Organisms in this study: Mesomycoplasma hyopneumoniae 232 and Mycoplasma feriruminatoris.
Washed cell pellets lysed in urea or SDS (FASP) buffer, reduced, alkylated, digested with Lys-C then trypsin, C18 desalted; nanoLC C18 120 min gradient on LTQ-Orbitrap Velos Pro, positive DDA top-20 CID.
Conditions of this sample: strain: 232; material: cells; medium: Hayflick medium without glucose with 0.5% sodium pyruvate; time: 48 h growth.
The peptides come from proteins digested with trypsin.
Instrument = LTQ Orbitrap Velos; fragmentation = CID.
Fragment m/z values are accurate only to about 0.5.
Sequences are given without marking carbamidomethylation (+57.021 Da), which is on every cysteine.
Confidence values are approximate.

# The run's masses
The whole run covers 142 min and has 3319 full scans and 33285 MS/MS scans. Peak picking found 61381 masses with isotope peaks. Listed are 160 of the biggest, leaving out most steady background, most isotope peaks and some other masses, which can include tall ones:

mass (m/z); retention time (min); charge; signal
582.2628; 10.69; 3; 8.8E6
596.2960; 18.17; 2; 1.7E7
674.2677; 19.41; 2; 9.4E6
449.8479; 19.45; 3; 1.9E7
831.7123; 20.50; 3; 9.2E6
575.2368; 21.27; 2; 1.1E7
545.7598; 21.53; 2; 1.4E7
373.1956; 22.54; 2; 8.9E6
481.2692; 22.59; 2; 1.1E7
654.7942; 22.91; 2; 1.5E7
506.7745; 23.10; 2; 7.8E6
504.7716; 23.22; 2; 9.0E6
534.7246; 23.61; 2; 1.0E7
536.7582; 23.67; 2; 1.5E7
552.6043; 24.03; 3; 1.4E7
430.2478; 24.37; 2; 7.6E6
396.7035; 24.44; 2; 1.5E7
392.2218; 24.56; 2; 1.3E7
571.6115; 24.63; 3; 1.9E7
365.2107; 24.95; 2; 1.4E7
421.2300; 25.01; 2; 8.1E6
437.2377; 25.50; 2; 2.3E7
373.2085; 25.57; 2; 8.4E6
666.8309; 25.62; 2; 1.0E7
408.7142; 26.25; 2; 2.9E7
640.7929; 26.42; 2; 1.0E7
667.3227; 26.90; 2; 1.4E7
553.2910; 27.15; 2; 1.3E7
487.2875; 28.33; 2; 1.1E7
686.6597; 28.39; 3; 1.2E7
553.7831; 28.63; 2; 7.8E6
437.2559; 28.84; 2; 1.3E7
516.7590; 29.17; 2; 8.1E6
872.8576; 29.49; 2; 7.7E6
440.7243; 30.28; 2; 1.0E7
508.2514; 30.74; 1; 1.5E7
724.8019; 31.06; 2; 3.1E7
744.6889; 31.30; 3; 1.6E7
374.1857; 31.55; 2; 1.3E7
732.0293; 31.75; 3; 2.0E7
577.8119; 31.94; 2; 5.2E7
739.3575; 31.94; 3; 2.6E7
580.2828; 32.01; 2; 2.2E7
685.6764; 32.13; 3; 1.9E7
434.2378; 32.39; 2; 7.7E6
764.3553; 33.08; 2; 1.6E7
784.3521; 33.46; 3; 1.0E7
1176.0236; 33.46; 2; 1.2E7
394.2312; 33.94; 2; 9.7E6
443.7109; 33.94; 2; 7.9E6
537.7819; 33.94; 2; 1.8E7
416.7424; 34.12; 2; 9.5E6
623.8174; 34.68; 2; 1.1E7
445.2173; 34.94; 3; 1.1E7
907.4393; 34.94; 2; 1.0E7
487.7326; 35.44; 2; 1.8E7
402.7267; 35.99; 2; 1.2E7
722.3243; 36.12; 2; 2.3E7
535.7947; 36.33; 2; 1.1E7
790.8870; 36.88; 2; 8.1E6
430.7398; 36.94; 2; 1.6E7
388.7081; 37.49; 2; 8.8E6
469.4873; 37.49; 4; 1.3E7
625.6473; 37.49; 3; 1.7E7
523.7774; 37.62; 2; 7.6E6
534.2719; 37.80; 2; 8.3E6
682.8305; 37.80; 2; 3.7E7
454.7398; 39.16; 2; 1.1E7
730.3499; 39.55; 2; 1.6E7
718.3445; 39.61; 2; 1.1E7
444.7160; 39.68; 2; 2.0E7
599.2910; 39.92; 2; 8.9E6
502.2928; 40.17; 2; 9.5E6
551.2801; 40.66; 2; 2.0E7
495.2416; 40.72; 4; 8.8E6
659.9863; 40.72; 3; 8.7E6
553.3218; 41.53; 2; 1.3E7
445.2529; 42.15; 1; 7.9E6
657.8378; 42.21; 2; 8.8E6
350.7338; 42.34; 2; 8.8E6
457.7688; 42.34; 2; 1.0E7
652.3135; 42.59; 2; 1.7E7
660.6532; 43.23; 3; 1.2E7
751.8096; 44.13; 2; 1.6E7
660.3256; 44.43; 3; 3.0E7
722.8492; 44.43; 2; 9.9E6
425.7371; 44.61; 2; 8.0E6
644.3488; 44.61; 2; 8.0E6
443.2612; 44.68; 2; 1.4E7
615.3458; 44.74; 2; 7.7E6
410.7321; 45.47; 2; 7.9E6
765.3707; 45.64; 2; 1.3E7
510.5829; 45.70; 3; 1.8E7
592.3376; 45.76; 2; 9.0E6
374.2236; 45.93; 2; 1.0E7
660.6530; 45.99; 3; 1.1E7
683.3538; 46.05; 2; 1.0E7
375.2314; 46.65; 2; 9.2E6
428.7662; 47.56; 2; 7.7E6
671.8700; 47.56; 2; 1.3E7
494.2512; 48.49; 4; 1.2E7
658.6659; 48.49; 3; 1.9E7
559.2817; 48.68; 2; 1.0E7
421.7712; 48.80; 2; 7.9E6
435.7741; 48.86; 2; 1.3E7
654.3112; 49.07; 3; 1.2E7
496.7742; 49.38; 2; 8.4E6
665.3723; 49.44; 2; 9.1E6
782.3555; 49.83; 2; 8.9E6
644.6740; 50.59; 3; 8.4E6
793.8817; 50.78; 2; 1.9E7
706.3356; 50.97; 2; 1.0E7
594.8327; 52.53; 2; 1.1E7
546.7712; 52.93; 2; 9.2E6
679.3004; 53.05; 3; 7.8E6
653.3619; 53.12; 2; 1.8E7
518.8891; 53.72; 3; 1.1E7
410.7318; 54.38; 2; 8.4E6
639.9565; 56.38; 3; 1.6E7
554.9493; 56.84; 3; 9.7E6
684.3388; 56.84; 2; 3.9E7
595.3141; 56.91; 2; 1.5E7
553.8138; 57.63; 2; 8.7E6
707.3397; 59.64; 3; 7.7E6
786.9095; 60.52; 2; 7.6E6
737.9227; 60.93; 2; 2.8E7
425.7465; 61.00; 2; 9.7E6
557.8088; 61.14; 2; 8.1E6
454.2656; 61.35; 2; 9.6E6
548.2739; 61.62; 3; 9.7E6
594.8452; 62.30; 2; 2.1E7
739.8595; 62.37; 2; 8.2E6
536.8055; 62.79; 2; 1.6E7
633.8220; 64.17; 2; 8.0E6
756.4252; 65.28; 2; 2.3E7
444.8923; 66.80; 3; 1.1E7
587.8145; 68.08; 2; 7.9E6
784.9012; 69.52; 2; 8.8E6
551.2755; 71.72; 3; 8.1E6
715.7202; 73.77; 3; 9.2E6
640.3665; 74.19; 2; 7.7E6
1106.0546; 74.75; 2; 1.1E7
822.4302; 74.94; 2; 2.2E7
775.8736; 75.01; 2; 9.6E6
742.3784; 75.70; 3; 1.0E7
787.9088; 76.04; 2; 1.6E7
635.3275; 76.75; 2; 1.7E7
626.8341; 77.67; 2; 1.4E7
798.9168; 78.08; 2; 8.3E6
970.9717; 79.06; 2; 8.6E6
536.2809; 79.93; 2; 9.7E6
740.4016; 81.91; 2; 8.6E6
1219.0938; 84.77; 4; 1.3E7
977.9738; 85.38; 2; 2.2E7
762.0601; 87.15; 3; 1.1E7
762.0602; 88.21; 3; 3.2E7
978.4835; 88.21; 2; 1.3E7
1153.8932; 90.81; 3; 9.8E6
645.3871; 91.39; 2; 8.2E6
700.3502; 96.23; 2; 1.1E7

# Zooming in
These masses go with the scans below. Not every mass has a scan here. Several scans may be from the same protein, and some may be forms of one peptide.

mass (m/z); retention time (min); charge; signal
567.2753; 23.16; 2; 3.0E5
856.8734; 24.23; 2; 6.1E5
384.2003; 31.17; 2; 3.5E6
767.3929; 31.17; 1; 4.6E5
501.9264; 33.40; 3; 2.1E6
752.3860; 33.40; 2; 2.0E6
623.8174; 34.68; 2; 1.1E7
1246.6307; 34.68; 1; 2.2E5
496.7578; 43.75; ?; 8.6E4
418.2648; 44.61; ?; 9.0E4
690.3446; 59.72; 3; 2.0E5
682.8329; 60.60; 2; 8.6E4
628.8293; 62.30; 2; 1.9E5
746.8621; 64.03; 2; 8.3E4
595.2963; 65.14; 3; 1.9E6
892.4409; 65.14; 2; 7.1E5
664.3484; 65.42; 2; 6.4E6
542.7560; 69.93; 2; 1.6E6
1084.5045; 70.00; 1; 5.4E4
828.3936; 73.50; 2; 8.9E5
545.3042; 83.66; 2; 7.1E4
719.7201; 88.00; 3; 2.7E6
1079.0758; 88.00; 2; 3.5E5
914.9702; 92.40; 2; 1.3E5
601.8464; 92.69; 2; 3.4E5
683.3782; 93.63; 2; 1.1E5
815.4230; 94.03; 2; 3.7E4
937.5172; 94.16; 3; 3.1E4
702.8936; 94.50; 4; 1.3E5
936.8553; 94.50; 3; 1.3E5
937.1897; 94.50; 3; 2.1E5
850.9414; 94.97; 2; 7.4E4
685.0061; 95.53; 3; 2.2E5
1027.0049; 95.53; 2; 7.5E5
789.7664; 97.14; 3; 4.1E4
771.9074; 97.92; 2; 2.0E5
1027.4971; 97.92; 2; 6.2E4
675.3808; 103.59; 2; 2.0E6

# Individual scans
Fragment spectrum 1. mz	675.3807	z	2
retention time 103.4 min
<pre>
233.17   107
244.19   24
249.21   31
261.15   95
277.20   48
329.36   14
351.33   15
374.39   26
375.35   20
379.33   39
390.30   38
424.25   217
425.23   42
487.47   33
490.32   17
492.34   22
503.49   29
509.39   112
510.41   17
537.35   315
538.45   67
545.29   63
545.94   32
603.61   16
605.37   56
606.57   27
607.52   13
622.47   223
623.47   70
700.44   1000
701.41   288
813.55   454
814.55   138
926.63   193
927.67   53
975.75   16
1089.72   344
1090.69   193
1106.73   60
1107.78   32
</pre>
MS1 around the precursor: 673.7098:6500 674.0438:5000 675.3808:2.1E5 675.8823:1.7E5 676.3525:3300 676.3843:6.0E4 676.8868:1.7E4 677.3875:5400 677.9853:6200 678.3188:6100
Interpretation: FIYLLPLDMPK
Assignment confidence: 0.99
Other candidates: -
What each peak is: 700.44 (y6), 813.55 (y7), 1089.72 (y9), 537.35 (b4), 701.41 (y6 13C), 622.47 (a5), 424.25 (b3), 926.63 (y8), 1090.69 (y9 13C), 814.55 (y7 13C), 509.39 (a4), 233.17 (a2), 261.15 (b2), 538.45 (b4 13C), 545.29 (y9++), 1106.73 (b9), 927.67 (y8 13C), 425.23 (b3 13C), 1107.78 (b9 13C), 490.32 (y4)

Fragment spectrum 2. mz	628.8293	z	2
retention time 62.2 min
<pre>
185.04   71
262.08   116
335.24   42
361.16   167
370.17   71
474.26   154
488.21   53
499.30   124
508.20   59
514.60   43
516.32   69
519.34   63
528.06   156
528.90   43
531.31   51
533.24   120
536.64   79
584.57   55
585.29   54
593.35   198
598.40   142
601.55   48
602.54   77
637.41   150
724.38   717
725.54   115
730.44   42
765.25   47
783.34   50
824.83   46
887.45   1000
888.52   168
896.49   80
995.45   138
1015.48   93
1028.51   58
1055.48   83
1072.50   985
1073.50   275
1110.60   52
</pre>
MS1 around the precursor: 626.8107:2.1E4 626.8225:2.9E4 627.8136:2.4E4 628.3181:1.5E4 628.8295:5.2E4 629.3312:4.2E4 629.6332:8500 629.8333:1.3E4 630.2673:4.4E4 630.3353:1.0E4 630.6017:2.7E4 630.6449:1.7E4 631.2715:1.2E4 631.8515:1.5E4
Interpretation: ALGQYSYIVDK
Assignment confidence: 0.99
Other candidates: -
What each peak is: 887.45 (y7), 1072.50 (y9), 724.38 (y6), 1073.50 (y9 13C), 593.35 (y10++), 888.52 (y7 13C), 361.16 (y3), 474.26 (y4), 637.41 (y5), 995.45 (b9), 499.30 (y8-H2O++), 533.24 (b5), 262.08 (y2), 725.54 (y6 13C), 1015.48 (y8), 1055.48 (y9-NH3), 896.49 (b8), 536.64 (y9++), 185.04 (b2), 370.17 (b4), 516.32 (b5-NH3), 508.20 (y8++), 1110.60 (b10), 783.34 (b7), 765.25 (b7-H2O)

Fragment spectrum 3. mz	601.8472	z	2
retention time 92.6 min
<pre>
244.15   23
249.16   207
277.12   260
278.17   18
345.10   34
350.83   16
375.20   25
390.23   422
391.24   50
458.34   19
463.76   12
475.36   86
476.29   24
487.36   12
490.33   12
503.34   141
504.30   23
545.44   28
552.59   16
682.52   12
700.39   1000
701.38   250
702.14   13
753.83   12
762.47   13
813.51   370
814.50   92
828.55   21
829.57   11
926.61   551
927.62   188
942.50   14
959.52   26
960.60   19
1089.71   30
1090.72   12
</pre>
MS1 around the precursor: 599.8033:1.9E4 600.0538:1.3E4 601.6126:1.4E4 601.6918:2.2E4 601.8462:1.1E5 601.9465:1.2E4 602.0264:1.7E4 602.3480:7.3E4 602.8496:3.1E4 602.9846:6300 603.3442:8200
Relative to scan 1, this peptide measures about 147.07 Da lighter. The peaks in common include that scan's y6, y7, y8, y9 and y9++. Shifted by that mass: scan 1's b3 to 277.12 (b2 here), b4 to 390.23 (b3 here), b9 to 959.52 (b8 here).
Interpretation: IYLLPLDMPK
Assignment confidence: 0.99
Other candidates: -
What each peak is: 700.39 (y6), 926.61 (y8), 390.23 (b3), 813.51 (y7), 277.12 (b2), 701.38 (y6 13C), 249.16 (a2), 927.62 (y8 13C), 503.34 (b4), 814.50 (y7 13C), 475.36 (a4), 391.24 (b3 13C), 1089.71 (y9), 545.44 (y9++), 959.52 (b8), 375.20 (y3), 504.30 (b4 13C), 244.15 (y2), 828.55 (b7), 960.60 (b8 13C), 1090.72 (y9 13C), 829.57 (b7 13C)

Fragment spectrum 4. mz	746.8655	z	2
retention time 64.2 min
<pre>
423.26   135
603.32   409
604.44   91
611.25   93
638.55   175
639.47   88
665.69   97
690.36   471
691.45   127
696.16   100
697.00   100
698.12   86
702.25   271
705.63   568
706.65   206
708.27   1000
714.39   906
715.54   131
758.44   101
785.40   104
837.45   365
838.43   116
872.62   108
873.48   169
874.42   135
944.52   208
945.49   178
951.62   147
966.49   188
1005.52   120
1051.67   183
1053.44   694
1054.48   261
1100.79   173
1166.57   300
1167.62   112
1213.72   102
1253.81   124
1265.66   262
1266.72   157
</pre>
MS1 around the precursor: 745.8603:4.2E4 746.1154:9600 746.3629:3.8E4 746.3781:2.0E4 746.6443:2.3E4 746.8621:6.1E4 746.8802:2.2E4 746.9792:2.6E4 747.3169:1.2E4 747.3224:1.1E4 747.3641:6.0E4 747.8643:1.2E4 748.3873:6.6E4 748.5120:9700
Interpretation: QVVISEFSPEDDK
Assignment confidence: 0.99
Other candidates: -
What each peak is: 1053.44 (y9), 690.36 (y6), 603.32 (y5), 837.45 (y7), 1166.57 (y10), 1265.66 (y11), 1054.48 (y9 13C), 966.49 (y8), 873.48 (b8-NH3), 1266.72 (y11 13C), 423.26 (b4-NH3), 691.45 (y6 13C), 838.43 (y7 13C), 1167.62 (y10 13C), 785.40 (b7-H2O), 1213.72 (b11-H2O), 604.44 (y5 13C)

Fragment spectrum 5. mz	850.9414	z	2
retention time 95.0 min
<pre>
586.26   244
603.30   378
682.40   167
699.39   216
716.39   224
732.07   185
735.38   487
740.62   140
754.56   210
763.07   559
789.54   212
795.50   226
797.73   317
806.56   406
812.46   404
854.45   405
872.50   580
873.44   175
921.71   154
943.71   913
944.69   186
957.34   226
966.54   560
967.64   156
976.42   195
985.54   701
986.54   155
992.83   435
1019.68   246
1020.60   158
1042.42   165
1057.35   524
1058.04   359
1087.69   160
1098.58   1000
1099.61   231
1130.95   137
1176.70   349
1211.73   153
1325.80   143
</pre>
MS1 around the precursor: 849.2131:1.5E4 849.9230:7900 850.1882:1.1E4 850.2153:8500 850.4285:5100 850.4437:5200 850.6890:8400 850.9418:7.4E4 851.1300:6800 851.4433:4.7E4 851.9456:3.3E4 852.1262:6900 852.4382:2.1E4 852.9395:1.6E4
Interpretation: NFNNLIIHPLSNFSA
Assignment confidence: 0.99
Other candidates: -
What each peak is: 1098.58 (y10), 985.54 (y9), 872.50 (y8), 966.54 (b8), 763.07 (b13++), 735.38 (y7), 806.56 (b14++), 812.46 (b7-NH3), 603.30 (b5), 1176.70 (b10), 586.26 (b5-NH3), 1099.61 (y10 13C), 716.39 (b6), 699.39 (b6-NH3), 873.44 (y8 13C), 967.64 (b8 13C), 986.54 (y9 13C), 1211.73 (y11), 1325.80 (y12)

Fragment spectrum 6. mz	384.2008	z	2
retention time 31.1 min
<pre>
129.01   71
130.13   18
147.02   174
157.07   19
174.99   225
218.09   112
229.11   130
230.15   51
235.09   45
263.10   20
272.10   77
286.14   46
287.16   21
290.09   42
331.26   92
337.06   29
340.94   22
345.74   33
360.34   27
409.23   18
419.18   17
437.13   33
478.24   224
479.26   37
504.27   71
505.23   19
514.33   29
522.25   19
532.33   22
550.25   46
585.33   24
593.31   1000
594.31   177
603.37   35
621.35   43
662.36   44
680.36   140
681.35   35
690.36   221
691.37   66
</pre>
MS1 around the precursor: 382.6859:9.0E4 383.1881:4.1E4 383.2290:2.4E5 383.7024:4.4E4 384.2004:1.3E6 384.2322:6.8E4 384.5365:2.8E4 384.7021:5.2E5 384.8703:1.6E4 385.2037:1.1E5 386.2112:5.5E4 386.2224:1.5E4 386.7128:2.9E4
Interpretation: SSDFIAK
Assignment confidence: 0.99
Other candidates: -
What each peak is: 593.31 (y5), 174.99 (b2), 478.24 (y4), 594.31 (y5 13C), 147.02 (a2 or y1), 680.36 (y6), 218.09 (y2), 331.26 (y3), 272.10 (b3-H2O), 129.01 (y1-H2O), 550.25 (b5), 662.36 (y6-H2O), 621.35 (b6), 290.09 (b3), 479.26 (y4 13C), 681.35 (y6 13C), 603.37 (b6-H2O), 437.13 (b4), 532.33 (b5-H2O), 157.07 (b2-H2O), 419.18 (b4-H2O)

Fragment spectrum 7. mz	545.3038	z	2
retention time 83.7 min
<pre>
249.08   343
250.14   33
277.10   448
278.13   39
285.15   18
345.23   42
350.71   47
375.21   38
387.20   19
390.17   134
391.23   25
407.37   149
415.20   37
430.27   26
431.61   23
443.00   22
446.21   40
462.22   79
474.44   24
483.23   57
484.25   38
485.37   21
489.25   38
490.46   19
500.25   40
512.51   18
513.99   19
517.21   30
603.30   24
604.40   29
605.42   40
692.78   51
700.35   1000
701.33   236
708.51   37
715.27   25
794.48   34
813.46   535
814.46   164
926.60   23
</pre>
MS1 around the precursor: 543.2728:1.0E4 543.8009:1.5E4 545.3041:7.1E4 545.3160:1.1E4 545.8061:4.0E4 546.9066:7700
Compared with scan 3, this peptide measures about 113.09 Da lighter. The peaks in common include scan 3's y3, y6, y7 and y8. Moved by the same mass: scan 3's b3 to 277.10 (b2 here), b4 to 390.17 (b3 here), b7 to 715.27 (b6 here).
Interpretation: YLLPLDMPK
Assignment confidence: 0.99
Other candidates: -
What each peak is: 700.35 (y6), 813.46 (y7), 277.10 (b2), 249.08 (a2), 701.33 (y6 13C), 814.46 (y7 13C), 407.37 (y7++), 390.17 (b3), 350.71 (y6++), 375.21 (y3), 391.23 (b3 13C), 715.27 (b6), 603.30 (y5), 926.60 (y8)

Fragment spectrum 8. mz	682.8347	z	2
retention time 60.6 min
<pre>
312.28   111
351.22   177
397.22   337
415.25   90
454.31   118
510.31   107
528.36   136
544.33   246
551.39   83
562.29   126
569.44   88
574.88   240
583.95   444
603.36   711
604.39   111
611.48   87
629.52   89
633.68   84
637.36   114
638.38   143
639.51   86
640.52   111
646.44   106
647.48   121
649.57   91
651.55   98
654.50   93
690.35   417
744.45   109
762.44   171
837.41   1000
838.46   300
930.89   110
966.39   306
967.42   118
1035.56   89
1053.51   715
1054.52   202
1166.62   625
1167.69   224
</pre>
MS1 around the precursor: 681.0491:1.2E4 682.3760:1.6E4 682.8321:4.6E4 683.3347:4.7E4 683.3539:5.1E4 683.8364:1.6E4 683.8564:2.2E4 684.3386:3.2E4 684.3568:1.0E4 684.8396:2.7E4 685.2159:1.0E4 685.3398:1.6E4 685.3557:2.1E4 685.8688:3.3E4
Against scan 4, the neutral mass is about 128.06 Da lighter. The peaks in common include scan 4's y5, y6, y7, y8, y9 and y10.
Interpretation: VVISEFSPEDDK
Assignment confidence: 0.99
Other candidates: -
What each peak is: 837.41 (y7), 1053.51 (y9), 603.36 (y5), 1166.62 (y10), 583.95 (y10++), 690.35 (y6), 966.39 (y8), 838.46 (y7 13C), 1167.69 (y10 13C), 1054.52 (y9 13C), 762.44 (b7), 528.36 (b5), 967.42 (y8 13C), 604.39 (y5 13C), 312.28 (b3), 744.45 (b7-H2O), 510.31 (b5-H2O)

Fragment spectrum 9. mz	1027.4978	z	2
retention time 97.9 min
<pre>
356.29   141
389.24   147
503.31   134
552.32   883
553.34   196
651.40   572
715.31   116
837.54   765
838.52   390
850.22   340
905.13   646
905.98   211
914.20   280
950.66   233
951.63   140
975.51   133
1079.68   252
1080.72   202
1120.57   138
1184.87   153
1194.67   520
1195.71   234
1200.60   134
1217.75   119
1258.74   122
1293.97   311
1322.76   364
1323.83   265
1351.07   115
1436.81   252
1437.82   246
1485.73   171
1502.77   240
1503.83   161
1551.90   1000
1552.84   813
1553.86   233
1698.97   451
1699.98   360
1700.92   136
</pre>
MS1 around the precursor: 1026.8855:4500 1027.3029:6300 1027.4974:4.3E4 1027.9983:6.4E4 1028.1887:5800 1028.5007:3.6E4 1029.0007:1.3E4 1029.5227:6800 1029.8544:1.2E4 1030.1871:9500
Interpretation: LNQFNN(deam)QDELWVYLEK
Assignment confidence: 0.55
Other candidates: LNQFN(deam)NQDELWVYLEK [0.40]
These differ only in where the modification sits.
What each peak is (top candidate): 1551.90 (y12), 552.32 (y4), 1552.84 (y12 13C), 837.54 (y6), 905.13 (y14-H2O++), 651.40 (y5), 1194.67 (y9), 1698.97 (y13), 838.52 (y6 13C), 1322.76 (y10), 1699.98 (y13 13C), 850.22 (y13++), 914.20 (y14++), 1323.83 (y10 13C), 1079.68 (y8), 1437.82 (y11), 1502.77 (b12), 1195.71 (y9 13C), 950.66 (y7), 1080.72 (y8 13C), 553.34 (y4 13C), 1485.73 (b12-NH3), 1503.83 (b12 13C), 389.24 (y3), 356.29 (b3), 951.63 (y7 13C), 503.31 (b4), 1200.60 (b10-NH3), 975.51 (b8), 1217.75 (b10), 715.31 (b6-NH3)

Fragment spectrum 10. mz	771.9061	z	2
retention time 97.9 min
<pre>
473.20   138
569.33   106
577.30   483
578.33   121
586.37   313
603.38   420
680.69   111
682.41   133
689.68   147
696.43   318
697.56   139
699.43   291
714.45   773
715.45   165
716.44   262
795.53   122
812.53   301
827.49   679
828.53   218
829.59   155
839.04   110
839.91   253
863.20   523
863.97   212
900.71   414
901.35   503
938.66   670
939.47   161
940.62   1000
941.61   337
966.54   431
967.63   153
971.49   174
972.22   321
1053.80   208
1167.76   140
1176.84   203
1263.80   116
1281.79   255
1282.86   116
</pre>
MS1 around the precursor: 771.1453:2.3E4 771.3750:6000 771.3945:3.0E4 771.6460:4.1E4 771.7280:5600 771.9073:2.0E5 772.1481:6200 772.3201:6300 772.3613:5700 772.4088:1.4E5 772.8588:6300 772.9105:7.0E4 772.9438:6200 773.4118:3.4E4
Against scan 5, the neutral mass is about 158.07 Da lighter. The peaks in common include scan 5's b5, b6, b8 and b10. Moved by the same mass: that scan's y7 to 577.30 (y5 here), y8 to 714.45 (y6 here), y9 to 827.49 (y7 here), y10 to 940.62 (y8 here), y11 to 1053.80 (y9 here).
Interpretation: NFNNLIIHPLSNF
Assignment confidence: 0.99
Other candidates: -
What each peak is: 940.62 (y8), 714.45 (y6), 827.49 (y7), 577.30 (y5), 966.54 (b8), 603.38 (b5), 941.61 (y8 13C), 586.37 (b5-NH3), 812.53 (b7-NH3), 699.43 (b6-NH3), 716.44 (b6), 1281.79 (y11), 828.53 (y7 13C), 1053.80 (y9), 1176.84 (b10), 715.45 (y6 13C), 967.63 (b8 13C), 689.68 (b12++), 1167.76 (y10), 473.20 (b4-NH3), 578.33 (y5 13C), 1263.80 (b11), 1282.86 (y11 13C)

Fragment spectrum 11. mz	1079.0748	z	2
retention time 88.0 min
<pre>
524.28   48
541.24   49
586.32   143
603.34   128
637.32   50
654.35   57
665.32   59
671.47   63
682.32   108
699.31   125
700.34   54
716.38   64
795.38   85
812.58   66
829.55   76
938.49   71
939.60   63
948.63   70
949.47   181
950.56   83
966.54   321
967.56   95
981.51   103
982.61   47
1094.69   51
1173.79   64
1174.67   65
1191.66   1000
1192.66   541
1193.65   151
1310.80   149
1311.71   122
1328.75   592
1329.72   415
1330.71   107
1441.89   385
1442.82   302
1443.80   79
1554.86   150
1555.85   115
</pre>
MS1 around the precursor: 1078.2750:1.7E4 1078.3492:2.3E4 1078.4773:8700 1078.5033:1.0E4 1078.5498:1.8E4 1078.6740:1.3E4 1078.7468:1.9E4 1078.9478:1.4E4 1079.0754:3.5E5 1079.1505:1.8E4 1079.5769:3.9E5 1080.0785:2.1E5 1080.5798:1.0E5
Against scan 5, the neutral mass is about 456.27 Da heavier. Recurring here: scan 5's b5, b6 and b8. Moved by the same mass: that scan's y7 to 1191.66 (y11 here), y8 to 1328.75 (y12 here), y9 to 1441.89 (y13 here), y10 to 1554.86 (y14 here).
Interpretation: NFNNLIIHPLSNFSAQSIK
Assignment confidence: 0.90
Other candidates: -
What each peak is: 1191.66 (y11), 1328.75 (y12), 1192.66 (y11 13C), 1329.72 (y12 13C), 1441.89 (y13), 966.54 (b8), 1442.82 (y13 13C), 949.47 (b8-NH3), 1554.86 (y14), 1310.80 (y12-H2O), 586.32 (b5-NH3), 603.34 (b5), 699.31 (b6-NH3), 1555.85 (y14 13C), 981.51 (y9), 967.56 (b8 13C), 950.56 (b8-NH3 13C), 829.55 (b7), 938.49 (a8), 812.58 (b7-NH3), 1174.67 (y11-NH3), 716.38 (b6), 1173.79 (y11-H2O), 700.34 (b6-NH3 13C), 1094.69 (y10), 982.61 (y9 13C)

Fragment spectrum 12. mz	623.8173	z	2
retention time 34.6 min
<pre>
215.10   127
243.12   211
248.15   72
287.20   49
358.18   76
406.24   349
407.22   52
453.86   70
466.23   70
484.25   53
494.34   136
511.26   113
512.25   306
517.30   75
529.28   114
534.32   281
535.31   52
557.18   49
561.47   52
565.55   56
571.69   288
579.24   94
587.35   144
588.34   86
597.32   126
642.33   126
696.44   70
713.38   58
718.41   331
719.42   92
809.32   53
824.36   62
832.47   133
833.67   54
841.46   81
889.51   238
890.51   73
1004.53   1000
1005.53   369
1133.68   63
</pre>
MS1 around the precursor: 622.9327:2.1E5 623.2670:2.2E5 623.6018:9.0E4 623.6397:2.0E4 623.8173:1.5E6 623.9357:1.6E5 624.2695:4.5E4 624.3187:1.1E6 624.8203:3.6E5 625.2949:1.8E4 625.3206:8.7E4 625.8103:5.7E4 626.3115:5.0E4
Interpretation: LEDGNIAQSATK
Assignment confidence: 0.99
Other candidates: -
What each peak is: 1004.53 (y10), 1005.53 (y10 13C), 406.24 (y4), 718.41 (y7), 512.25 (b5-NH3), 534.32 (y5), 889.51 (y9), 243.12 (b2), 587.35 (y6-H2O), 832.47 (y8), 215.10 (a2), 642.33 (b6), 529.28 (b5), 511.26 (b5-H2O), 719.42 (y7 13C), 841.46 (b8), 358.18 (b3), 517.30 (y5-NH3), 890.51 (y9 13C), 248.15 (y2), 696.44 (b7-NH3), 1133.68 (y11), 824.36 (b8-NH3), 713.38 (b7), 833.67 (y8 13C), 407.22 (y4 13C), 535.31 (y5 13C)

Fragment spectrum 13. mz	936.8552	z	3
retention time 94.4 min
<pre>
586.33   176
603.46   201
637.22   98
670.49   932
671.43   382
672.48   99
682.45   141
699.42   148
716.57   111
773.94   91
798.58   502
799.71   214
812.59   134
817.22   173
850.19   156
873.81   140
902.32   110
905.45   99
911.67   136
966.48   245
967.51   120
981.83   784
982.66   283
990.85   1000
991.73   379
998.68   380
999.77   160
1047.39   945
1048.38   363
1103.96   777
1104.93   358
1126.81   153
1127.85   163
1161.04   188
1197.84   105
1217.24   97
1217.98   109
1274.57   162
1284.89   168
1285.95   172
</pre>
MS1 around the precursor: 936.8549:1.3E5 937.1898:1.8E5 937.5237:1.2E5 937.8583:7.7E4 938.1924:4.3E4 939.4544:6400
Interpretation: NFNNLIIHPLSNFSAQSIKPLALTR
Assignment confidence: 0.99
Other candidates: -
What each peak is: 990.85 (y18++), 1047.39 (y19++), 670.49 (y6), 1103.96 (y20++), 798.58 (y7), 671.43 (y6 13C), 998.68 (y9), 966.48 (b8), 799.71 (y7 13C), 603.46 (b5), 586.33 (b5-NH3), 817.22 (y15++), 1284.89 (y12), 1274.57 (y23++), 999.77 (y9 13C), 850.19 (y23+++), 1126.81 (y10), 699.42 (b6-NH3), 873.81 (y16++), 911.67 (y8), 812.59 (b7-NH3), 967.51 (b8 13C), 716.57 (y13++ or b6), 1197.84 (y11), 1217.24 (y22++)

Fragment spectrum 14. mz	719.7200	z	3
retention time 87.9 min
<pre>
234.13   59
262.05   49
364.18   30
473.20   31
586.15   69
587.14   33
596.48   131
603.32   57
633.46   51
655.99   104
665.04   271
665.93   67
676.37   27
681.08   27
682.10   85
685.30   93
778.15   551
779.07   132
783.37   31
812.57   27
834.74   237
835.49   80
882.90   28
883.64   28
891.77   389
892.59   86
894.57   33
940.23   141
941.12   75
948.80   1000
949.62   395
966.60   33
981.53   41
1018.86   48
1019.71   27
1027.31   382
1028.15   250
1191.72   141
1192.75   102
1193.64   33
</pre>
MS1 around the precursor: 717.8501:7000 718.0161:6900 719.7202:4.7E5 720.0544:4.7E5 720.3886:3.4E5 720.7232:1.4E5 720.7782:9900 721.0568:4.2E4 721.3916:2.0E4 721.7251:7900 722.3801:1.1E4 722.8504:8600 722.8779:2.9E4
Same neutral mass as scan 11, at another charge and at about the same time. The peaks in common include that scan's b5, b8, y9 and y11.
Interpretation: NFNNLIIHPLSNFSAQSIK
Assignment confidence: 0.99
Other candidates: -
What each peak is: 948.80 (y17++), 778.15 (y14++), 891.77 (y16++), 665.04 (y12++), 834.74 (y15++), 1191.72 (y11), 596.48 (y11++), 655.99 (y12-H2O++), 1192.75 (y11 13C), 682.10 (y18+++), 234.13 (a2), 603.32 (b5), 633.46 (y6), 262.05 (b2), 981.53 (y9), 894.57 (y8), 966.60 (b8), 473.20 (b4-NH3), 812.57 (b7-NH3)

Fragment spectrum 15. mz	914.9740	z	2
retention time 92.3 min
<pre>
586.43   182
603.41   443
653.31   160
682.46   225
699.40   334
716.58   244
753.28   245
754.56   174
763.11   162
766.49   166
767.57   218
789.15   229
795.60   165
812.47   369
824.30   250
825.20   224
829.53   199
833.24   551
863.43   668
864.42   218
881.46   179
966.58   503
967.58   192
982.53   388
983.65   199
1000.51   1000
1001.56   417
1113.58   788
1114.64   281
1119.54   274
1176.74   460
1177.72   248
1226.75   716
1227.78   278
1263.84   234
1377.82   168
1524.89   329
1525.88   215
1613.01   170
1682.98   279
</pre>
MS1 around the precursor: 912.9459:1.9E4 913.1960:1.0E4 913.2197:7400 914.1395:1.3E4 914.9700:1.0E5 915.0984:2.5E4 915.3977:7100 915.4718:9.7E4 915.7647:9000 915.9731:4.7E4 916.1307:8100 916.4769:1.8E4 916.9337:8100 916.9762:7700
Compared with scan 5, this peptide measures about 128.07 Da heavier. The peaks in common include scan 5's b5, b6, b8, b10 and b13++. Moved by the same mass: scan 5's y7 to 863.43 (y8 here), y8 to 1000.51 (y9 here), y9 to 1113.58 (y10 here), y10 to 1226.75 (y11 here).
Interpretation: NFNNLIIHPLSNFSAQ
Assignment confidence: 0.99
Other candidates: -
What each peak is: 1000.51 (y9), 1113.58 (y10), 1226.75 (y11), 863.43 (y8), 966.58 (b8), 1176.74 (b10), 603.41 (b5), 1001.56 (y9 13C), 812.47 (b7-NH3), 699.40 (b6-NH3), 1524.89 (b13), 1114.64 (y10 13C), 1682.98 (b15), 1227.78 (y11 13C), 1177.72 (b10 13C), 716.58 (b6), 1263.84 (b11), 864.42 (y8 13C), 1525.88 (b13 13C), 829.53 (b7), 967.58 (b8 13C), 586.43 (b5-NH3), 1377.82 (b12), 766.49 (y7), 763.11 (b13++), 653.31 (y6)

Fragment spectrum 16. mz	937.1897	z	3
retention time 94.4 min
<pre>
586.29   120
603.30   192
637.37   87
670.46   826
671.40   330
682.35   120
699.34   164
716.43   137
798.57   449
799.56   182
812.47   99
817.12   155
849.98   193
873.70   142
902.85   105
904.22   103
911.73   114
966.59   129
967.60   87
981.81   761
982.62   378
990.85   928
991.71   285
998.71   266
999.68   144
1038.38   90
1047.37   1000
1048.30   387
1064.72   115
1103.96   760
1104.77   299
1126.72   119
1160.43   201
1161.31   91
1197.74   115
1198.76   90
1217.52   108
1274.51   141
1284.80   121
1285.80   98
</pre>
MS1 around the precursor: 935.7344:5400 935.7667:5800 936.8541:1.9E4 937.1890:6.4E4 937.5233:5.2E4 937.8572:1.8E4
Interpretation: NFNNLIIHPLSNFSAQSIKPLALTR as its M+1 isotope
Assignment confidence: 0.90
Other candidates: NFNNLIIHPLSN(deam)FSAQSIKPLALTR [0.05]
The 1 Da shift has two readings: isotope or deamidation.
What each peak is (top candidate): 1047.37 (y19++), 990.85 (y18++), 670.46 (y6), 1103.96 (y20++), 798.57 (y7), 671.40 (y6 13C), 998.71 (y9), 1160.43 (y21++), 849.98 (y23+++), 603.30 (b5), 799.56 (y7 13C), 817.12 (y15++), 999.68 (y9 13C), 873.70 (y16++), 1274.51 (y23++), 716.43 (b6 or y13++), 966.59 (b8), 1284.80 (y12), 586.29 (b5-NH3), 1126.72 (y10), 1197.74 (y11), 911.73 (y8), 1217.52 (y22++), 812.47 (b7-NH3), 1285.80 (y12 13C), 1198.76 (y11 13C), 967.60 (b8 13C)

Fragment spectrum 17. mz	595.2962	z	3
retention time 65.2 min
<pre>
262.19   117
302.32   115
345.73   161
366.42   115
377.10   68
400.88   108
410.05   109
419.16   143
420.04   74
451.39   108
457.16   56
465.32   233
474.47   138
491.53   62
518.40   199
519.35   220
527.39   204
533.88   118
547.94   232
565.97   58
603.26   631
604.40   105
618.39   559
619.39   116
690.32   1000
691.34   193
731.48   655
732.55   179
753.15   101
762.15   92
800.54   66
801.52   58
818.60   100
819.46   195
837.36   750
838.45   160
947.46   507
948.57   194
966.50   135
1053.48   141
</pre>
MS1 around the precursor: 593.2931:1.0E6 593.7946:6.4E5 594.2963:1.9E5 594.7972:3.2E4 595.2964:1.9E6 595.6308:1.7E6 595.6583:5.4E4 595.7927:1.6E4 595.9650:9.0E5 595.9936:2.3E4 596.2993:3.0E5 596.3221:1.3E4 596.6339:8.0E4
Relative to scan 4, the neutral mass is about 291.15 Da heavier. Recurring here: scan 4's y5, y6, y7, y8 and y9.
Interpretation: KYQVVISEFSPEDDK
Assignment confidence: 0.99
Other candidates: -
What each peak is: 690.32 (y6), 837.36 (y7), 731.48 (b6), 603.26 (y5), 618.39 (b5), 947.46 (b8), 465.32 (b8-H2O++), 547.94 (b9++), 519.35 (b4), 527.39 (y9++), 518.40 (y9-H2O++), 819.46 (b14++ or y14-H2O++), 948.57 (b8 13C), 691.34 (y6 13C), 732.55 (b6 13C), 345.73 (y6++), 838.45 (y7 13C), 419.16 (y7++), 1053.48 (y9), 474.47 (b8++), 966.50 (y8), 262.19 (y2), 619.39 (b5 13C), 302.32 (y5++), 366.42 (b6++), 410.05 (b7++), 400.88 (b7-H2O++), 604.40 (y5 13C), 753.15 (b13-H2O++), 818.60 (b7), 762.15 (b13++), 377.10 (y3), 800.54 (b7-H2O)

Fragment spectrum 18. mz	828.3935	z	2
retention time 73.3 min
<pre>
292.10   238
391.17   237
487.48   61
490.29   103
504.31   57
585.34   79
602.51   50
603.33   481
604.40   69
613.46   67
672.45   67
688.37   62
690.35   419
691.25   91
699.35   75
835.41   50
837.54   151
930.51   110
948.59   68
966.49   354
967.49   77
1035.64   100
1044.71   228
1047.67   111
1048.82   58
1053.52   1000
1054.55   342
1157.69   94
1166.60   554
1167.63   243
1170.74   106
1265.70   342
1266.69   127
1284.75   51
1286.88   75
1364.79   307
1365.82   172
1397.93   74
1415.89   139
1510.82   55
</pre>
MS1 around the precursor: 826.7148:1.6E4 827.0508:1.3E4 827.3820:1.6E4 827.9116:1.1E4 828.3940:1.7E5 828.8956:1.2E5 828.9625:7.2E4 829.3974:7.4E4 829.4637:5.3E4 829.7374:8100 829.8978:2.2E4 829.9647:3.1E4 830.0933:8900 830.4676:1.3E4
Compared with scan 17, the neutral mass is about 128.09 Da lighter. Shared peaks include scan 17's y7, y8 and y9. Moved by the same mass: that scan's b4 to 391.17 (b3 here), b5 to 490.29 (b4 here).
Interpretation: YQVVISEFSPEDDK
Assignment confidence: 0.99
Other candidates: -
What each peak is: 1053.52 (y9), 1166.60 (y10), 603.33 (y5 or b5), 690.35 (y6 or b6), 966.49 (y8), 1054.55 (y9 13C), 1265.70 (y11), 1364.79 (y12), 1167.63 (y10 13C), 292.10 (b2), 391.17 (b3), 1365.82 (y12 13C), 837.54 (y7), 1266.69 (y11 13C), 490.29 (b4), 1035.64 (b9-H2O), 967.49 (y8 13C)

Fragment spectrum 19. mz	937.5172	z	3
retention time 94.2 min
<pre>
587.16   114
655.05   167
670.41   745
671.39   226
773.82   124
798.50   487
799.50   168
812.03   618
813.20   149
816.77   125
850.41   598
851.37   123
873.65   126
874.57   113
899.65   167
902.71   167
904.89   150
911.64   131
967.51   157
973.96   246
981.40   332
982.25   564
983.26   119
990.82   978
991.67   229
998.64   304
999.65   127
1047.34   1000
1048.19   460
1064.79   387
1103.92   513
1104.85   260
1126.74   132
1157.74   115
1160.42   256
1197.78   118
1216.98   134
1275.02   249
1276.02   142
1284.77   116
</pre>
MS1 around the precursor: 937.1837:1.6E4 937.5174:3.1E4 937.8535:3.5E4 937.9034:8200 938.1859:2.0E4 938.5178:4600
Interpretation: N(deam)FNNLIIHPLSNFSAQSIKPLALTR as its M+1 isotope
Assignment confidence: 0.75
Other candidates: -
What each peak is: 1047.34 (y19++), 990.82 (y18++), 670.41 (y6), 812.03 (y22+++), 1103.92 (y20++), 798.50 (y7), 998.64 (y9), 1160.42 (y21++), 671.39 (y6 13C), 799.50 (y7 13C), 967.51 (b8), 1126.74 (y10), 911.64 (y8), 999.65 (y9 13C), 873.65 (y16++), 773.82 (y21+++ or y14++), 1197.78 (y11), 1284.77 (y12), 587.16 (b5-NH3)

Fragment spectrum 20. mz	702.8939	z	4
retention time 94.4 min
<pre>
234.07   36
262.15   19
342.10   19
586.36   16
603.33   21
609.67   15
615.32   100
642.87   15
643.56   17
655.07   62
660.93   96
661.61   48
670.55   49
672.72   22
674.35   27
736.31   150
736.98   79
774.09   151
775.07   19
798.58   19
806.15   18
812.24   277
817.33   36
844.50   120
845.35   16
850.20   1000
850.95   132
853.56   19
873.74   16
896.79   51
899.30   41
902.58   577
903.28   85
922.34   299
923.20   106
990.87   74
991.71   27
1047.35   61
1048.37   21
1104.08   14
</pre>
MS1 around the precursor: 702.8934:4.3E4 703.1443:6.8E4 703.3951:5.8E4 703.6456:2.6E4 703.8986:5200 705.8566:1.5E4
The same neutral mass as scan 13, at another charge and at about the same time. The peaks in common include that scan's b5, y6, y15++, y18++, y19++ and y23+++.
Interpretation: NFNNLIIHPLSNFSAQSIKPLALTR
Assignment confidence: 0.99
Other candidates: -
What each peak is: 850.20 (y23+++), 922.34 (y17++), 812.24 (y22+++ or b7-NH3), 736.31 (y20+++), 615.32 (y17+++), 660.93 (y18+++), 990.87 (y18++), 1047.35 (y19++), 670.55 (y6), 234.07 (a2), 817.33 (y15++), 603.33 (b5), 262.15 (b2)

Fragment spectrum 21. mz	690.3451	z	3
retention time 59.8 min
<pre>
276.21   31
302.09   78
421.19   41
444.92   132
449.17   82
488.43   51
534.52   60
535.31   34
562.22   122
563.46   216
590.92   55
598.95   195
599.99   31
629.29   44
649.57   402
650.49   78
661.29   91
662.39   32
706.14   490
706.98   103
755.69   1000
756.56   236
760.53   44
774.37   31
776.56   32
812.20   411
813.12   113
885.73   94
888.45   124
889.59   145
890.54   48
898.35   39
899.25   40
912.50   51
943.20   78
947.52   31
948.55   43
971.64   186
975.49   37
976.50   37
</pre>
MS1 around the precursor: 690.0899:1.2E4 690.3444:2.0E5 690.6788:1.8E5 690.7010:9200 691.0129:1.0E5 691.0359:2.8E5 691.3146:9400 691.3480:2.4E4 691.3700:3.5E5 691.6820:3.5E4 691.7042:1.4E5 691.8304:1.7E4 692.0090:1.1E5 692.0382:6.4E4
Compared with scan 17, this peptide measures about 285.15 Da heavier. Recurring here: scan 17's b8. Shifted by that mass, divided by the ion's charge: that scan's y5 to 888.45 (y7 here), y5++ to 444.92 (y7++ here), y6 to 975.49 (y8 here), y6++ to 488.43 (y8++ here), y7++ to 562.22 (y9++ here).
Interpretation: KYQVVISEFSPEDDKER
Assignment confidence: 0.70
Other candidates: -
What each peak is: 889.59 (y15++), 444.92 (y7++), 888.45 (y7), 562.22 (y9++), 488.43 (y8++), 975.49 (y8), 947.52 (b8), 774.37 (y6-NH3)

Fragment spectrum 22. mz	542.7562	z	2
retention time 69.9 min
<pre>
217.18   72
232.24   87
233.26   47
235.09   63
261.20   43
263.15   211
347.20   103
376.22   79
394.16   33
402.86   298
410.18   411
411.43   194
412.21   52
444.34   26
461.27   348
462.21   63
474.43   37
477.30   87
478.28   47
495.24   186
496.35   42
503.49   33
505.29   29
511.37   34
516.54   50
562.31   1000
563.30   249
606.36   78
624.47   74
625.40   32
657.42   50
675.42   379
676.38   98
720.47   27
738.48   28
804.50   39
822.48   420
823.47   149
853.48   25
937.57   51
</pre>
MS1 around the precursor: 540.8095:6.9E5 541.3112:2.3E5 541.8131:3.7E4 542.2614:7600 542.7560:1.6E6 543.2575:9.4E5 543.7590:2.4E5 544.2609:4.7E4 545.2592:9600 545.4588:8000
Interpretation: FDFLTNN(deam)GR
Assignment confidence: 0.98
Other candidates: -
What each peak is: 562.31 (y5), 822.48 (y7), 410.18 (b3), 675.42 (y6), 461.27 (y4), 402.86 (y7-H2O++), 563.30 (y5 13C), 263.15 (b2), 495.24 (a4), 823.47 (y7 13C), 347.20 (y3), 676.38 (y6 13C), 232.24 (y2), 606.36 (b5-H2O), 624.47 (b5), 462.21 (y4 13C), 235.09 (a2), 937.57 (y8), 657.42 (y6-H2O), 804.50 (y7-H2O), 625.40 (b5 13C), 505.29 (b4-H2O), 738.48 (b6), 720.47 (b6-H2O), 444.34 (y4-NH3), 853.48 (b7)

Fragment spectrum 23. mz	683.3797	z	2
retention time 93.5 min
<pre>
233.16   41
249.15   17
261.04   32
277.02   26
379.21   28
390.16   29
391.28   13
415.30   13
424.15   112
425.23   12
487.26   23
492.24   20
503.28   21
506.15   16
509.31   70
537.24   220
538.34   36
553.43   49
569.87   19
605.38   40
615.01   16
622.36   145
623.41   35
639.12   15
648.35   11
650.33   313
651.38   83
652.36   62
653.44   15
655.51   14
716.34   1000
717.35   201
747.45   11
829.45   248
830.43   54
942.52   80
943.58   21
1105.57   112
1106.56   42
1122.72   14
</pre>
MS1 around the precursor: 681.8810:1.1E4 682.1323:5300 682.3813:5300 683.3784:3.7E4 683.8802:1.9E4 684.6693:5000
Against scan 1, the neutral mass is about 16.00 Da heavier. Shared peaks include scan 1's b2, b3 and b4. Shifted by that mass: scan 1's y4 to 506.15, y6 to 716.34, y7 to 829.45, y8 to 942.52, y9 to 1105.57.
Interpretation: FIYLLPLDM(ox)PK
Assignment confidence: 0.99
Other candidates: -
What each peak is: 716.34 (y6), 650.33 (b5), 829.45 (y7), 537.24 (b4), 717.35 (y6 13C), 622.36 (a5), 1105.57 (y9), 424.15 (b3), 651.38 (b5 13C), 942.52 (y8), 509.31 (a4), 830.43 (y7 13C), 553.43 (y9++), 1106.56 (y9 13C), 233.16 (a2), 538.34 (b4 13C), 261.04 (b2), 943.58 (y8 13C), 506.15 (y4), 425.23 (b3 13C), 747.45 (b6)

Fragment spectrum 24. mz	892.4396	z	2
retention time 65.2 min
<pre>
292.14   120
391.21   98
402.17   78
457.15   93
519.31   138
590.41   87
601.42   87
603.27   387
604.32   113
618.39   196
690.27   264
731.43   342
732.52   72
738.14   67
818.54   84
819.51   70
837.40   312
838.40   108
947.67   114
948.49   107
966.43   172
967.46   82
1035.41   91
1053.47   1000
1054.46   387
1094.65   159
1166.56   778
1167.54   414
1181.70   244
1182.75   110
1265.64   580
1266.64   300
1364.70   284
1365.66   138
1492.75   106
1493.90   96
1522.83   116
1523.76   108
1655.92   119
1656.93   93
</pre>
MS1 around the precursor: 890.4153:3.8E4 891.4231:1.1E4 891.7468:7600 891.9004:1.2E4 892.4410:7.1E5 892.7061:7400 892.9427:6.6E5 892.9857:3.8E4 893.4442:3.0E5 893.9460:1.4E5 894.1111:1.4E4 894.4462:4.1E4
The same neutral mass as scan 17, at another charge and at about the same time. The peaks in common include that scan's b6, b7, b8, y5, y6, y7, y8 and y9.
Interpretation: KYQVVISEFSPEDDK
Assignment confidence: 0.99
Other candidates: -
What each peak is: 1053.47 (y9), 1166.56 (y10), 1265.64 (y11), 1167.54 (y10 13C), 1054.46 (y9 13C), 603.27 (y5), 731.43 (b6), 837.40 (y7), 1266.64 (y11 13C), 1364.70 (y12), 690.27 (y6), 1181.70 (b10), 618.39 (b5), 966.43 (y8), 1094.65 (b9), 519.31 (b4), 1365.66 (y12 13C), 292.14 (b2), 1655.92 (y14), 1522.83 (b13), 947.67 (b8), 604.32 (y5 13C), 1182.75 (b10 13C), 838.40 (y7 13C), 1523.76 (b13 13C), 1492.75 (y13), 1493.90 (y13 13C), 1656.93 (y14 13C), 1035.41 (y9-H2O), 590.41 (a5), 601.42 (b5-NH3), 818.54 (b7), 967.46 (y8 13C), 402.17 (b3-H2O), 732.52 (b6 13C), 738.14 (y13-H2O++)

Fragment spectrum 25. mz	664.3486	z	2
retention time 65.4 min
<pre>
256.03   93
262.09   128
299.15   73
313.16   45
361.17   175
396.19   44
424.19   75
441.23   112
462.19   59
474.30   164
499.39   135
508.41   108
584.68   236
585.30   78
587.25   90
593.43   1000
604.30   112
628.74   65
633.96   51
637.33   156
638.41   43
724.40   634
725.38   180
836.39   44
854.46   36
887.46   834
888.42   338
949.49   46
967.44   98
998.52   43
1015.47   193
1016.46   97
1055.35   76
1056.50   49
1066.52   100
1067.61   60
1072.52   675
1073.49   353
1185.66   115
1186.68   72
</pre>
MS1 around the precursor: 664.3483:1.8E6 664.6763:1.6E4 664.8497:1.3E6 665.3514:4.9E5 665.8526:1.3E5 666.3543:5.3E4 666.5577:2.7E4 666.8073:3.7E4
Compared with scan 2, the neutral mass is about 71.04 Da heavier. The peaks in common include scan 2's y4, y5, y6, y7, y8, y8++, y9 and y10++. Moved by the same mass: that scan's b2 to 256.03 (b3 here), b4 to 441.23 (b5 here), b5 to 604.30 (b6 here), b7 to 854.46 (b8 here), b8 to 967.44 (b9 here).
Interpretation: AALGQYSYIVDK
Assignment confidence: 0.99
Other candidates: -
What each peak is: 593.43 (y10++), 887.46 (y7), 1072.52 (y9), 724.40 (y6), 1073.49 (y9 13C), 888.42 (y7 13C), 1015.47 (y8), 725.38 (y6 13C), 361.17 (y3), 474.30 (y4), 637.33 (y5), 499.39 (y8-H2O++), 262.09 (y2), 1185.66 (y10), 441.23 (b5), 604.30 (b6), 508.41 (y8++), 1066.52 (b10), 967.44 (b9), 1016.46 (y8 13C), 256.03 (b3), 587.25 (b6-NH3), 424.19 (b5-NH3), 1186.68 (y10 13C), 628.74 (y11++), 1067.61 (b10 13C), 949.49 (b9-H2O), 313.16 (b4), 836.39 (b8-H2O), 638.41 (y5 13C), 998.52 (y8-NH3), 854.46 (b8)

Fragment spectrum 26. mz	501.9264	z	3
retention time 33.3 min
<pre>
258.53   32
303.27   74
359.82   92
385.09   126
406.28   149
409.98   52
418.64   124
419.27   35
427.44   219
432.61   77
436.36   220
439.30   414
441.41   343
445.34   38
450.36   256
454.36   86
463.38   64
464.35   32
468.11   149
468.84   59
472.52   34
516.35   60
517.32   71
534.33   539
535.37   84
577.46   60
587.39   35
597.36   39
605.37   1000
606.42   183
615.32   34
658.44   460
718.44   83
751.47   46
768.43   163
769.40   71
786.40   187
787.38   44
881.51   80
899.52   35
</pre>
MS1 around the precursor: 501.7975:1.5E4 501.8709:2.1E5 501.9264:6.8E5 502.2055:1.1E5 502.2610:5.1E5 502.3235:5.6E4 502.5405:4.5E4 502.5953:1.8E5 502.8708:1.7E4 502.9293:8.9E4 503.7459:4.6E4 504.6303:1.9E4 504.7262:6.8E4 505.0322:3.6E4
Relative to scan 12, the neutral mass is about 257.14 Da heavier. Shared peaks include scan 12's y4, y5 and y7. Moved by the same mass: that scan's b3 to 615.32 (b5 here), b5 to 786.40 (b7 here), b6 to 899.52 (b8 here).
Interpretation: EKLEDGNIAQSATK
Assignment confidence: 0.90
Other candidates: -
What each peak is: 605.37 (y6), 534.33 (y5), 441.41 (b8-H2O++), 450.36 (b8++), 436.36 (y9-H2O++), 786.40 (b7), 606.42 (y6 13C), 768.43 (b7-H2O), 406.28 (y4), 359.82 (y7++), 535.37 (y5 13C), 718.44 (y7), 881.51 (b8-H2O), 303.27 (y6++), 517.32 (y5-NH3), 516.35 (y5-H2O), 787.38 (b7 13C), 597.36 (b5-H2O), 445.34 (y9++), 899.52 (b8), 615.32 (b5)

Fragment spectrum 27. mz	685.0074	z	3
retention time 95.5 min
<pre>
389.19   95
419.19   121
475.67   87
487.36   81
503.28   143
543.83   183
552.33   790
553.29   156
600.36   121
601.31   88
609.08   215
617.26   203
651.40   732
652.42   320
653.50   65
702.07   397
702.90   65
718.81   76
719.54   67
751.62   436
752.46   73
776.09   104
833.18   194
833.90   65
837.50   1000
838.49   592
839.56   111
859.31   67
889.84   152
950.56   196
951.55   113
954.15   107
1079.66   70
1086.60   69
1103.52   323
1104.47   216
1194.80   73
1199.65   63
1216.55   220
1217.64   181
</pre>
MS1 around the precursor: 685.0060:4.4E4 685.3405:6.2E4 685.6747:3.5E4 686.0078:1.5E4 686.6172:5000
Interpretation: LNQFNNQDELWVYLEK
Assignment confidence: 0.99
Other candidates: -
What each peak is: 837.50 (y6), 552.33 (y4), 651.40 (y5), 838.49 (y6 13C), 751.62 (b12++), 702.07 (b11++), 1103.52 (b9), 652.42 (y5 13C), 1216.55 (b10), 1104.47 (b9 13C), 609.08 (b10++), 617.26 (b5), 950.56 (y7), 833.18 (b13++), 1217.64 (b10 13C), 553.29 (y4 13C), 889.84 (b14++), 503.28 (b4), 419.19 (y6++), 951.55 (y7 13C), 954.15 (b15++), 776.09 (y12++), 389.19 (y3), 718.81 (y11++), 1194.80 (y9), 1079.66 (y8), 859.31 (b7), 1199.65 (b10-NH3)

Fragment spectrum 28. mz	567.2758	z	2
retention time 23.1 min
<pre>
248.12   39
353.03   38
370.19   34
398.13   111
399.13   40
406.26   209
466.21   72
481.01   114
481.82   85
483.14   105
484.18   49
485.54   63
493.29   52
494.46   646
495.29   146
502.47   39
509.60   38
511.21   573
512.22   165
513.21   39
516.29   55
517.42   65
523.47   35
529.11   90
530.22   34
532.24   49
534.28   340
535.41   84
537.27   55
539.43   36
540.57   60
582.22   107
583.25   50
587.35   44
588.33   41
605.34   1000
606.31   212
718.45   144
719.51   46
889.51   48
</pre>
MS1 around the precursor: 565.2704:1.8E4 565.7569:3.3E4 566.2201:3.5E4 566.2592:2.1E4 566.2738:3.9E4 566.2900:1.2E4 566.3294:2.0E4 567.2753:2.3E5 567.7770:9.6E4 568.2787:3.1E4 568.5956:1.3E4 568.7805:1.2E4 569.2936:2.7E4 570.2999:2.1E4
Relative to scan 12, the neutral mass is about 113.08 Da lighter. Shared peaks include scan 12's y2, y4, y5, y7 and y9. Shifted by that mass: scan 12's b6 to 529.11 (b5 here).
Interpretation: EDGNIAQSATK
Assignment confidence: 0.99
Other candidates: -
What each peak is: 605.34 (y6), 511.21 (b5-H2O), 534.28 (y5), 606.31 (y6 13C), 406.26 (y4), 718.45 (y7), 398.13 (b4-H2O), 582.22 (b6-H2O), 529.11 (b5), 535.41 (y5 13C), 516.29 (y5-H2O), 889.51 (y9), 719.51 (y7 13C), 587.35 (y6-H2O), 248.12 (y2), 530.22 (b5 13C)

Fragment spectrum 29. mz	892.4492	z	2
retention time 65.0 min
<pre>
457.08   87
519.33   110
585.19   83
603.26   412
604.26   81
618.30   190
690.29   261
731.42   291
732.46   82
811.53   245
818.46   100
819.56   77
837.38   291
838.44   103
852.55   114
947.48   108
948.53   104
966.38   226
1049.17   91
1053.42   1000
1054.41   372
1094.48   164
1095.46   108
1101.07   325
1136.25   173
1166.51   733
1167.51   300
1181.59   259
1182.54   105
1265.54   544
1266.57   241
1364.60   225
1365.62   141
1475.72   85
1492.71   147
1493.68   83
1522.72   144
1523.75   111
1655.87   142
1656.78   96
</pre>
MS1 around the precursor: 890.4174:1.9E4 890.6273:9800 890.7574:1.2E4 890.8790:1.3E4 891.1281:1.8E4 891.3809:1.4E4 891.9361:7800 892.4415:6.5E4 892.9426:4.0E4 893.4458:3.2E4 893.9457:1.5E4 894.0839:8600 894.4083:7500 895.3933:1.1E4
The same neutral mass as scan 17, in a different charge state and at about the same time. The peaks in common include scan 17's b6, b7, b8, y5, y6, y7, y8 and y9.
Interpretation: KYQVVISEFSPEDDK
Assignment confidence: 0.90
Other candidates: -
What each peak is: 1053.42 (y9), 1166.51 (y10), 1265.54 (y11), 603.26 (y5), 1054.41 (y9 13C), 1167.51 (y10 13C), 837.38 (y7), 731.42 (b6), 690.29 (y6), 1181.59 (b10), 1266.57 (y11 13C), 966.38 (y8), 1364.60 (y12), 618.30 (b5), 1094.48 (b9), 1492.71 (y13), 1522.72 (b13), 1655.87 (y14), 1365.62 (y12 13C), 1523.75 (b13 13C), 519.33 (b4), 947.48 (b8), 1095.46 (b9 13C), 1182.54 (b10 13C), 838.44 (y7 13C), 818.46 (b7), 1656.78 (y14 13C), 1475.72 (y13-NH3), 1493.68 (y13 13C), 585.19 (y5-H2O), 732.46 (b6 13C), 604.26 (y5 13C)

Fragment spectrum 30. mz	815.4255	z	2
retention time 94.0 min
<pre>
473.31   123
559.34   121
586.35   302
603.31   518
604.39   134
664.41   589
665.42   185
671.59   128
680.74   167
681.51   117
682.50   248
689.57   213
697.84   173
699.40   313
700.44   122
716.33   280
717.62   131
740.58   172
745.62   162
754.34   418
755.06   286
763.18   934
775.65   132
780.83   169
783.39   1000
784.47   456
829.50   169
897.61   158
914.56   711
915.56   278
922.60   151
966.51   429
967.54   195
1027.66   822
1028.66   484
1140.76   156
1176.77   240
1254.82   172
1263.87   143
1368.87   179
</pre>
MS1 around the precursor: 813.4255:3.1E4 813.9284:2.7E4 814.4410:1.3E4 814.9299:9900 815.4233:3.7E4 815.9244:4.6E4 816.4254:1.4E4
Against scan 5, the neutral mass is about 71.03 Da lighter. The peaks in common include that scan's b5, b6, b8, b10 and b13++. Shifted by that mass: that scan's y7 to 664.41 (y6 here), y9 to 914.56 (y8 here), y10 to 1027.66 (y9 here), y11 to 1140.76 (y10 here), y12 to 1254.82 (y11 here).
Interpretation: NFNNLIIHPLSNFS
Assignment confidence: 0.99
Other candidates: -
What each peak is: 763.18 (b13++), 1027.66 (y9), 914.56 (y8), 664.41 (y6), 603.31 (b5), 1028.66 (y9 13C), 966.51 (b8), 699.40 (b6-NH3), 586.35 (b5-NH3), 716.33 (b6), 915.56 (y8 13C), 1176.77 (b10), 689.57 (b12++), 967.54 (b8 13C), 665.42 (y6 13C), 1368.87 (y12), 1254.82 (y11), 829.50 (b7), 897.61 (y8-NH3), 1140.76 (y10), 1263.87 (b11), 604.39 (b5 13C), 473.31 (b4-NH3), 700.44 (b6-NH3 13C)

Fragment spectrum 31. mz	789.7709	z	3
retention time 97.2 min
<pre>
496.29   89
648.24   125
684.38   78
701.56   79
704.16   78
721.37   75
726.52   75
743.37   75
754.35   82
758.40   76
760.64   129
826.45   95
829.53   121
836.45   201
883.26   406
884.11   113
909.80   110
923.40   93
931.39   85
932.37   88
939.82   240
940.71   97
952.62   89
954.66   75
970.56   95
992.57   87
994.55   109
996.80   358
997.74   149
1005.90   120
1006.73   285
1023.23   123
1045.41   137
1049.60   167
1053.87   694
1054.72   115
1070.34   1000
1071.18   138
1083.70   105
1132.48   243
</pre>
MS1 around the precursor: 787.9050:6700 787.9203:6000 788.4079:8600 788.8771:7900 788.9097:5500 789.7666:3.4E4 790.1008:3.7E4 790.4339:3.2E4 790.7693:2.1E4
Relative to scan 14, this peptide measures about 210.15 Da heavier. Moved by the same mass, divided by the ion's charge: scan 14's y11++ to 701.56 (y13++ here), y14++ to 883.26 (y16++ here), y15++ to 939.82 (y17++ here), y16++ to 996.80 (y18++ here), y17++ to 1053.87 (y19++ here).
Interpretation: NFNNLIIHPLSNFSAQSIKPL
Assignment confidence: 0.85
Other candidates: -
What each peak is: 1070.34 (b19++), 1053.87 (y19++), 883.26 (y16++), 996.80 (y18++), 939.82 (y17++), 829.53 (b7), 1005.90 (b18++), 826.45 (y15++ or y8-NH3), 701.56 (y13++)

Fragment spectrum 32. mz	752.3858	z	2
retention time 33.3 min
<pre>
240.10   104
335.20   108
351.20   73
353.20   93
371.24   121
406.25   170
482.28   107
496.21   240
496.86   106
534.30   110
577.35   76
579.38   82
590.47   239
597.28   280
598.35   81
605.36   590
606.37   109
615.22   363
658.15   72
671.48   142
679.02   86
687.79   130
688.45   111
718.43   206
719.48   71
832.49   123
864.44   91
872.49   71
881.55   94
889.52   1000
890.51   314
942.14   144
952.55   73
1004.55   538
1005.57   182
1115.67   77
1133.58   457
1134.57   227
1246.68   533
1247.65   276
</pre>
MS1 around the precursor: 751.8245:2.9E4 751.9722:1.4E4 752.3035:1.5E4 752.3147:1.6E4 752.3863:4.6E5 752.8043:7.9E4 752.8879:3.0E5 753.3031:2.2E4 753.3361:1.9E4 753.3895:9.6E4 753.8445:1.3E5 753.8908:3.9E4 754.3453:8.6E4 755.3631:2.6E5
Same neutral mass as scan 26, in a different charge state and at about the same time. Recurring here: scan 26's b5, y4, y5, y6 and y7.
Interpretation: EKLEDGNIAQSATK
Assignment confidence: 0.99
Other candidates: -
What each peak is: 889.52 (y9), 605.36 (y6), 1004.55 (y10), 1246.68 (y12), 1133.58 (y11), 615.22 (b5), 890.51 (y9 13C), 597.28 (b5-H2O), 1247.65 (y12 13C), 1134.57 (y11 13C), 718.43 (y7), 1005.57 (y10 13C), 406.25 (y4), 832.49 (y8), 371.24 (b3), 534.30 (y5), 606.37 (y6 13C), 482.28 (b4-H2O), 240.10 (b2-H2O), 881.55 (b8-H2O), 353.20 (b3-H2O), 679.02 (y13-H2O++), 1115.67 (y11-H2O), 952.55 (b9-H2O), 872.49 (y9-NH3), 719.48 (y7 13C)

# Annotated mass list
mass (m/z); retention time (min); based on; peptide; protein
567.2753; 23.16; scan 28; EDGNIAQSATK; mhp493
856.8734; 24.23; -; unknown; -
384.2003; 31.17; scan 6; SSDFIAK; mhp493
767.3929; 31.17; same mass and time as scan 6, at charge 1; SSDFIAK; mhp493
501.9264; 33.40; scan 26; EKLEDGNIAQSATK; mhp493
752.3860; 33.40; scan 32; EKLEDGNIAQSATK; mhp493
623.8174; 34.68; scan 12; LEDGNIAQSATK; mhp493
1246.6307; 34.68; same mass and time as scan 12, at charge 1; LEDGNIAQSATK; mhp493
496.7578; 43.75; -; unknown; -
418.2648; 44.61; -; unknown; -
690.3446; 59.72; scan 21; KYQVVISEFSPEDDKER (uncertain); mhp493, if the peptide is right
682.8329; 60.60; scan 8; VVISEFSPEDDK; mhp493
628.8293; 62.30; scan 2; ALGQYSYIVDK; mhp493
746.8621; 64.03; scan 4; QVVISEFSPEDDK; mhp493
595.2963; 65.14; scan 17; KYQVVISEFSPEDDK; mhp493
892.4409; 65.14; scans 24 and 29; KYQVVISEFSPEDDK; mhp493
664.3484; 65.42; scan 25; AALGQYSYIVDK; mhp493
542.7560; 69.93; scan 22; FDFLTNN(deam)GR; mhp493
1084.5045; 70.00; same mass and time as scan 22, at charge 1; FDFLTNN(deam)GR; mhp493
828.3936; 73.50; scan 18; YQVVISEFSPEDDK; mhp493
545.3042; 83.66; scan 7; YLLPLDMPK; mhp493
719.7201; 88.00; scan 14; NFNNLIIHPLSNFSAQSIK; mhp493
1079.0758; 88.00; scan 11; NFNNLIIHPLSNFSAQSIK; mhp493
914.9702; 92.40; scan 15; NFNNLIIHPLSNFSAQ; mhp493
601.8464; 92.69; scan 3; IYLLPLDMPK; mhp493
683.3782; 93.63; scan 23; FIYLLPLDM(ox)PK; mhp493
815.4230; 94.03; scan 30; NFNNLIIHPLSNFS; mhp493
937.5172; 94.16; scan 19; N(deam)FNNLIIHPLSNFSAQSIKPLALTR as its M+1 isotope (uncertain); mhp493, if the peptide is right
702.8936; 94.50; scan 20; NFNNLIIHPLSNFSAQSIKPLALTR; mhp493
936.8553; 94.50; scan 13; NFNNLIIHPLSNFSAQSIKPLALTR; mhp493
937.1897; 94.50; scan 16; NFNNLIIHPLSNFSAQSIKPLALTR as its M+1 isotope; mhp493
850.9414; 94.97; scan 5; NFNNLIIHPLSNFSA; mhp493
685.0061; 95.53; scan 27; LNQFNNQDELWVYLEK; mhp493
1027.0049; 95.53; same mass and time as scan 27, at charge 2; LNQFNNQDELWVYLEK; mhp493
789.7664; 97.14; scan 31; NFNNLIIHPLSNFSAQSIKPL; mhp493
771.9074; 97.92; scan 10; NFNNLIIHPLSNF; mhp493
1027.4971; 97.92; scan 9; LNQFNN(deam)QDELWVYLEK (site uncertain); mhp493
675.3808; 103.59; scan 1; FIYLLPLDMPK; mhp493

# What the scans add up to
- Scans 1, 2, 3, 4, 5, 6, 7, 8, 9, 10, 11, 12, 13, 14, 15, 16, 17, 18, 20, 22, 23, 24, 25, 26, 27, 28, 29, 30, 31 and 32: 22 peptides of Uncharacterized protein (mhp493, Q600G2, Mesomycoplasma hyopneumoniae). These scans cover residues 93-101, 109-123 and 134-218 of its 1879 residues. Scans 19 and 21 may belong here too.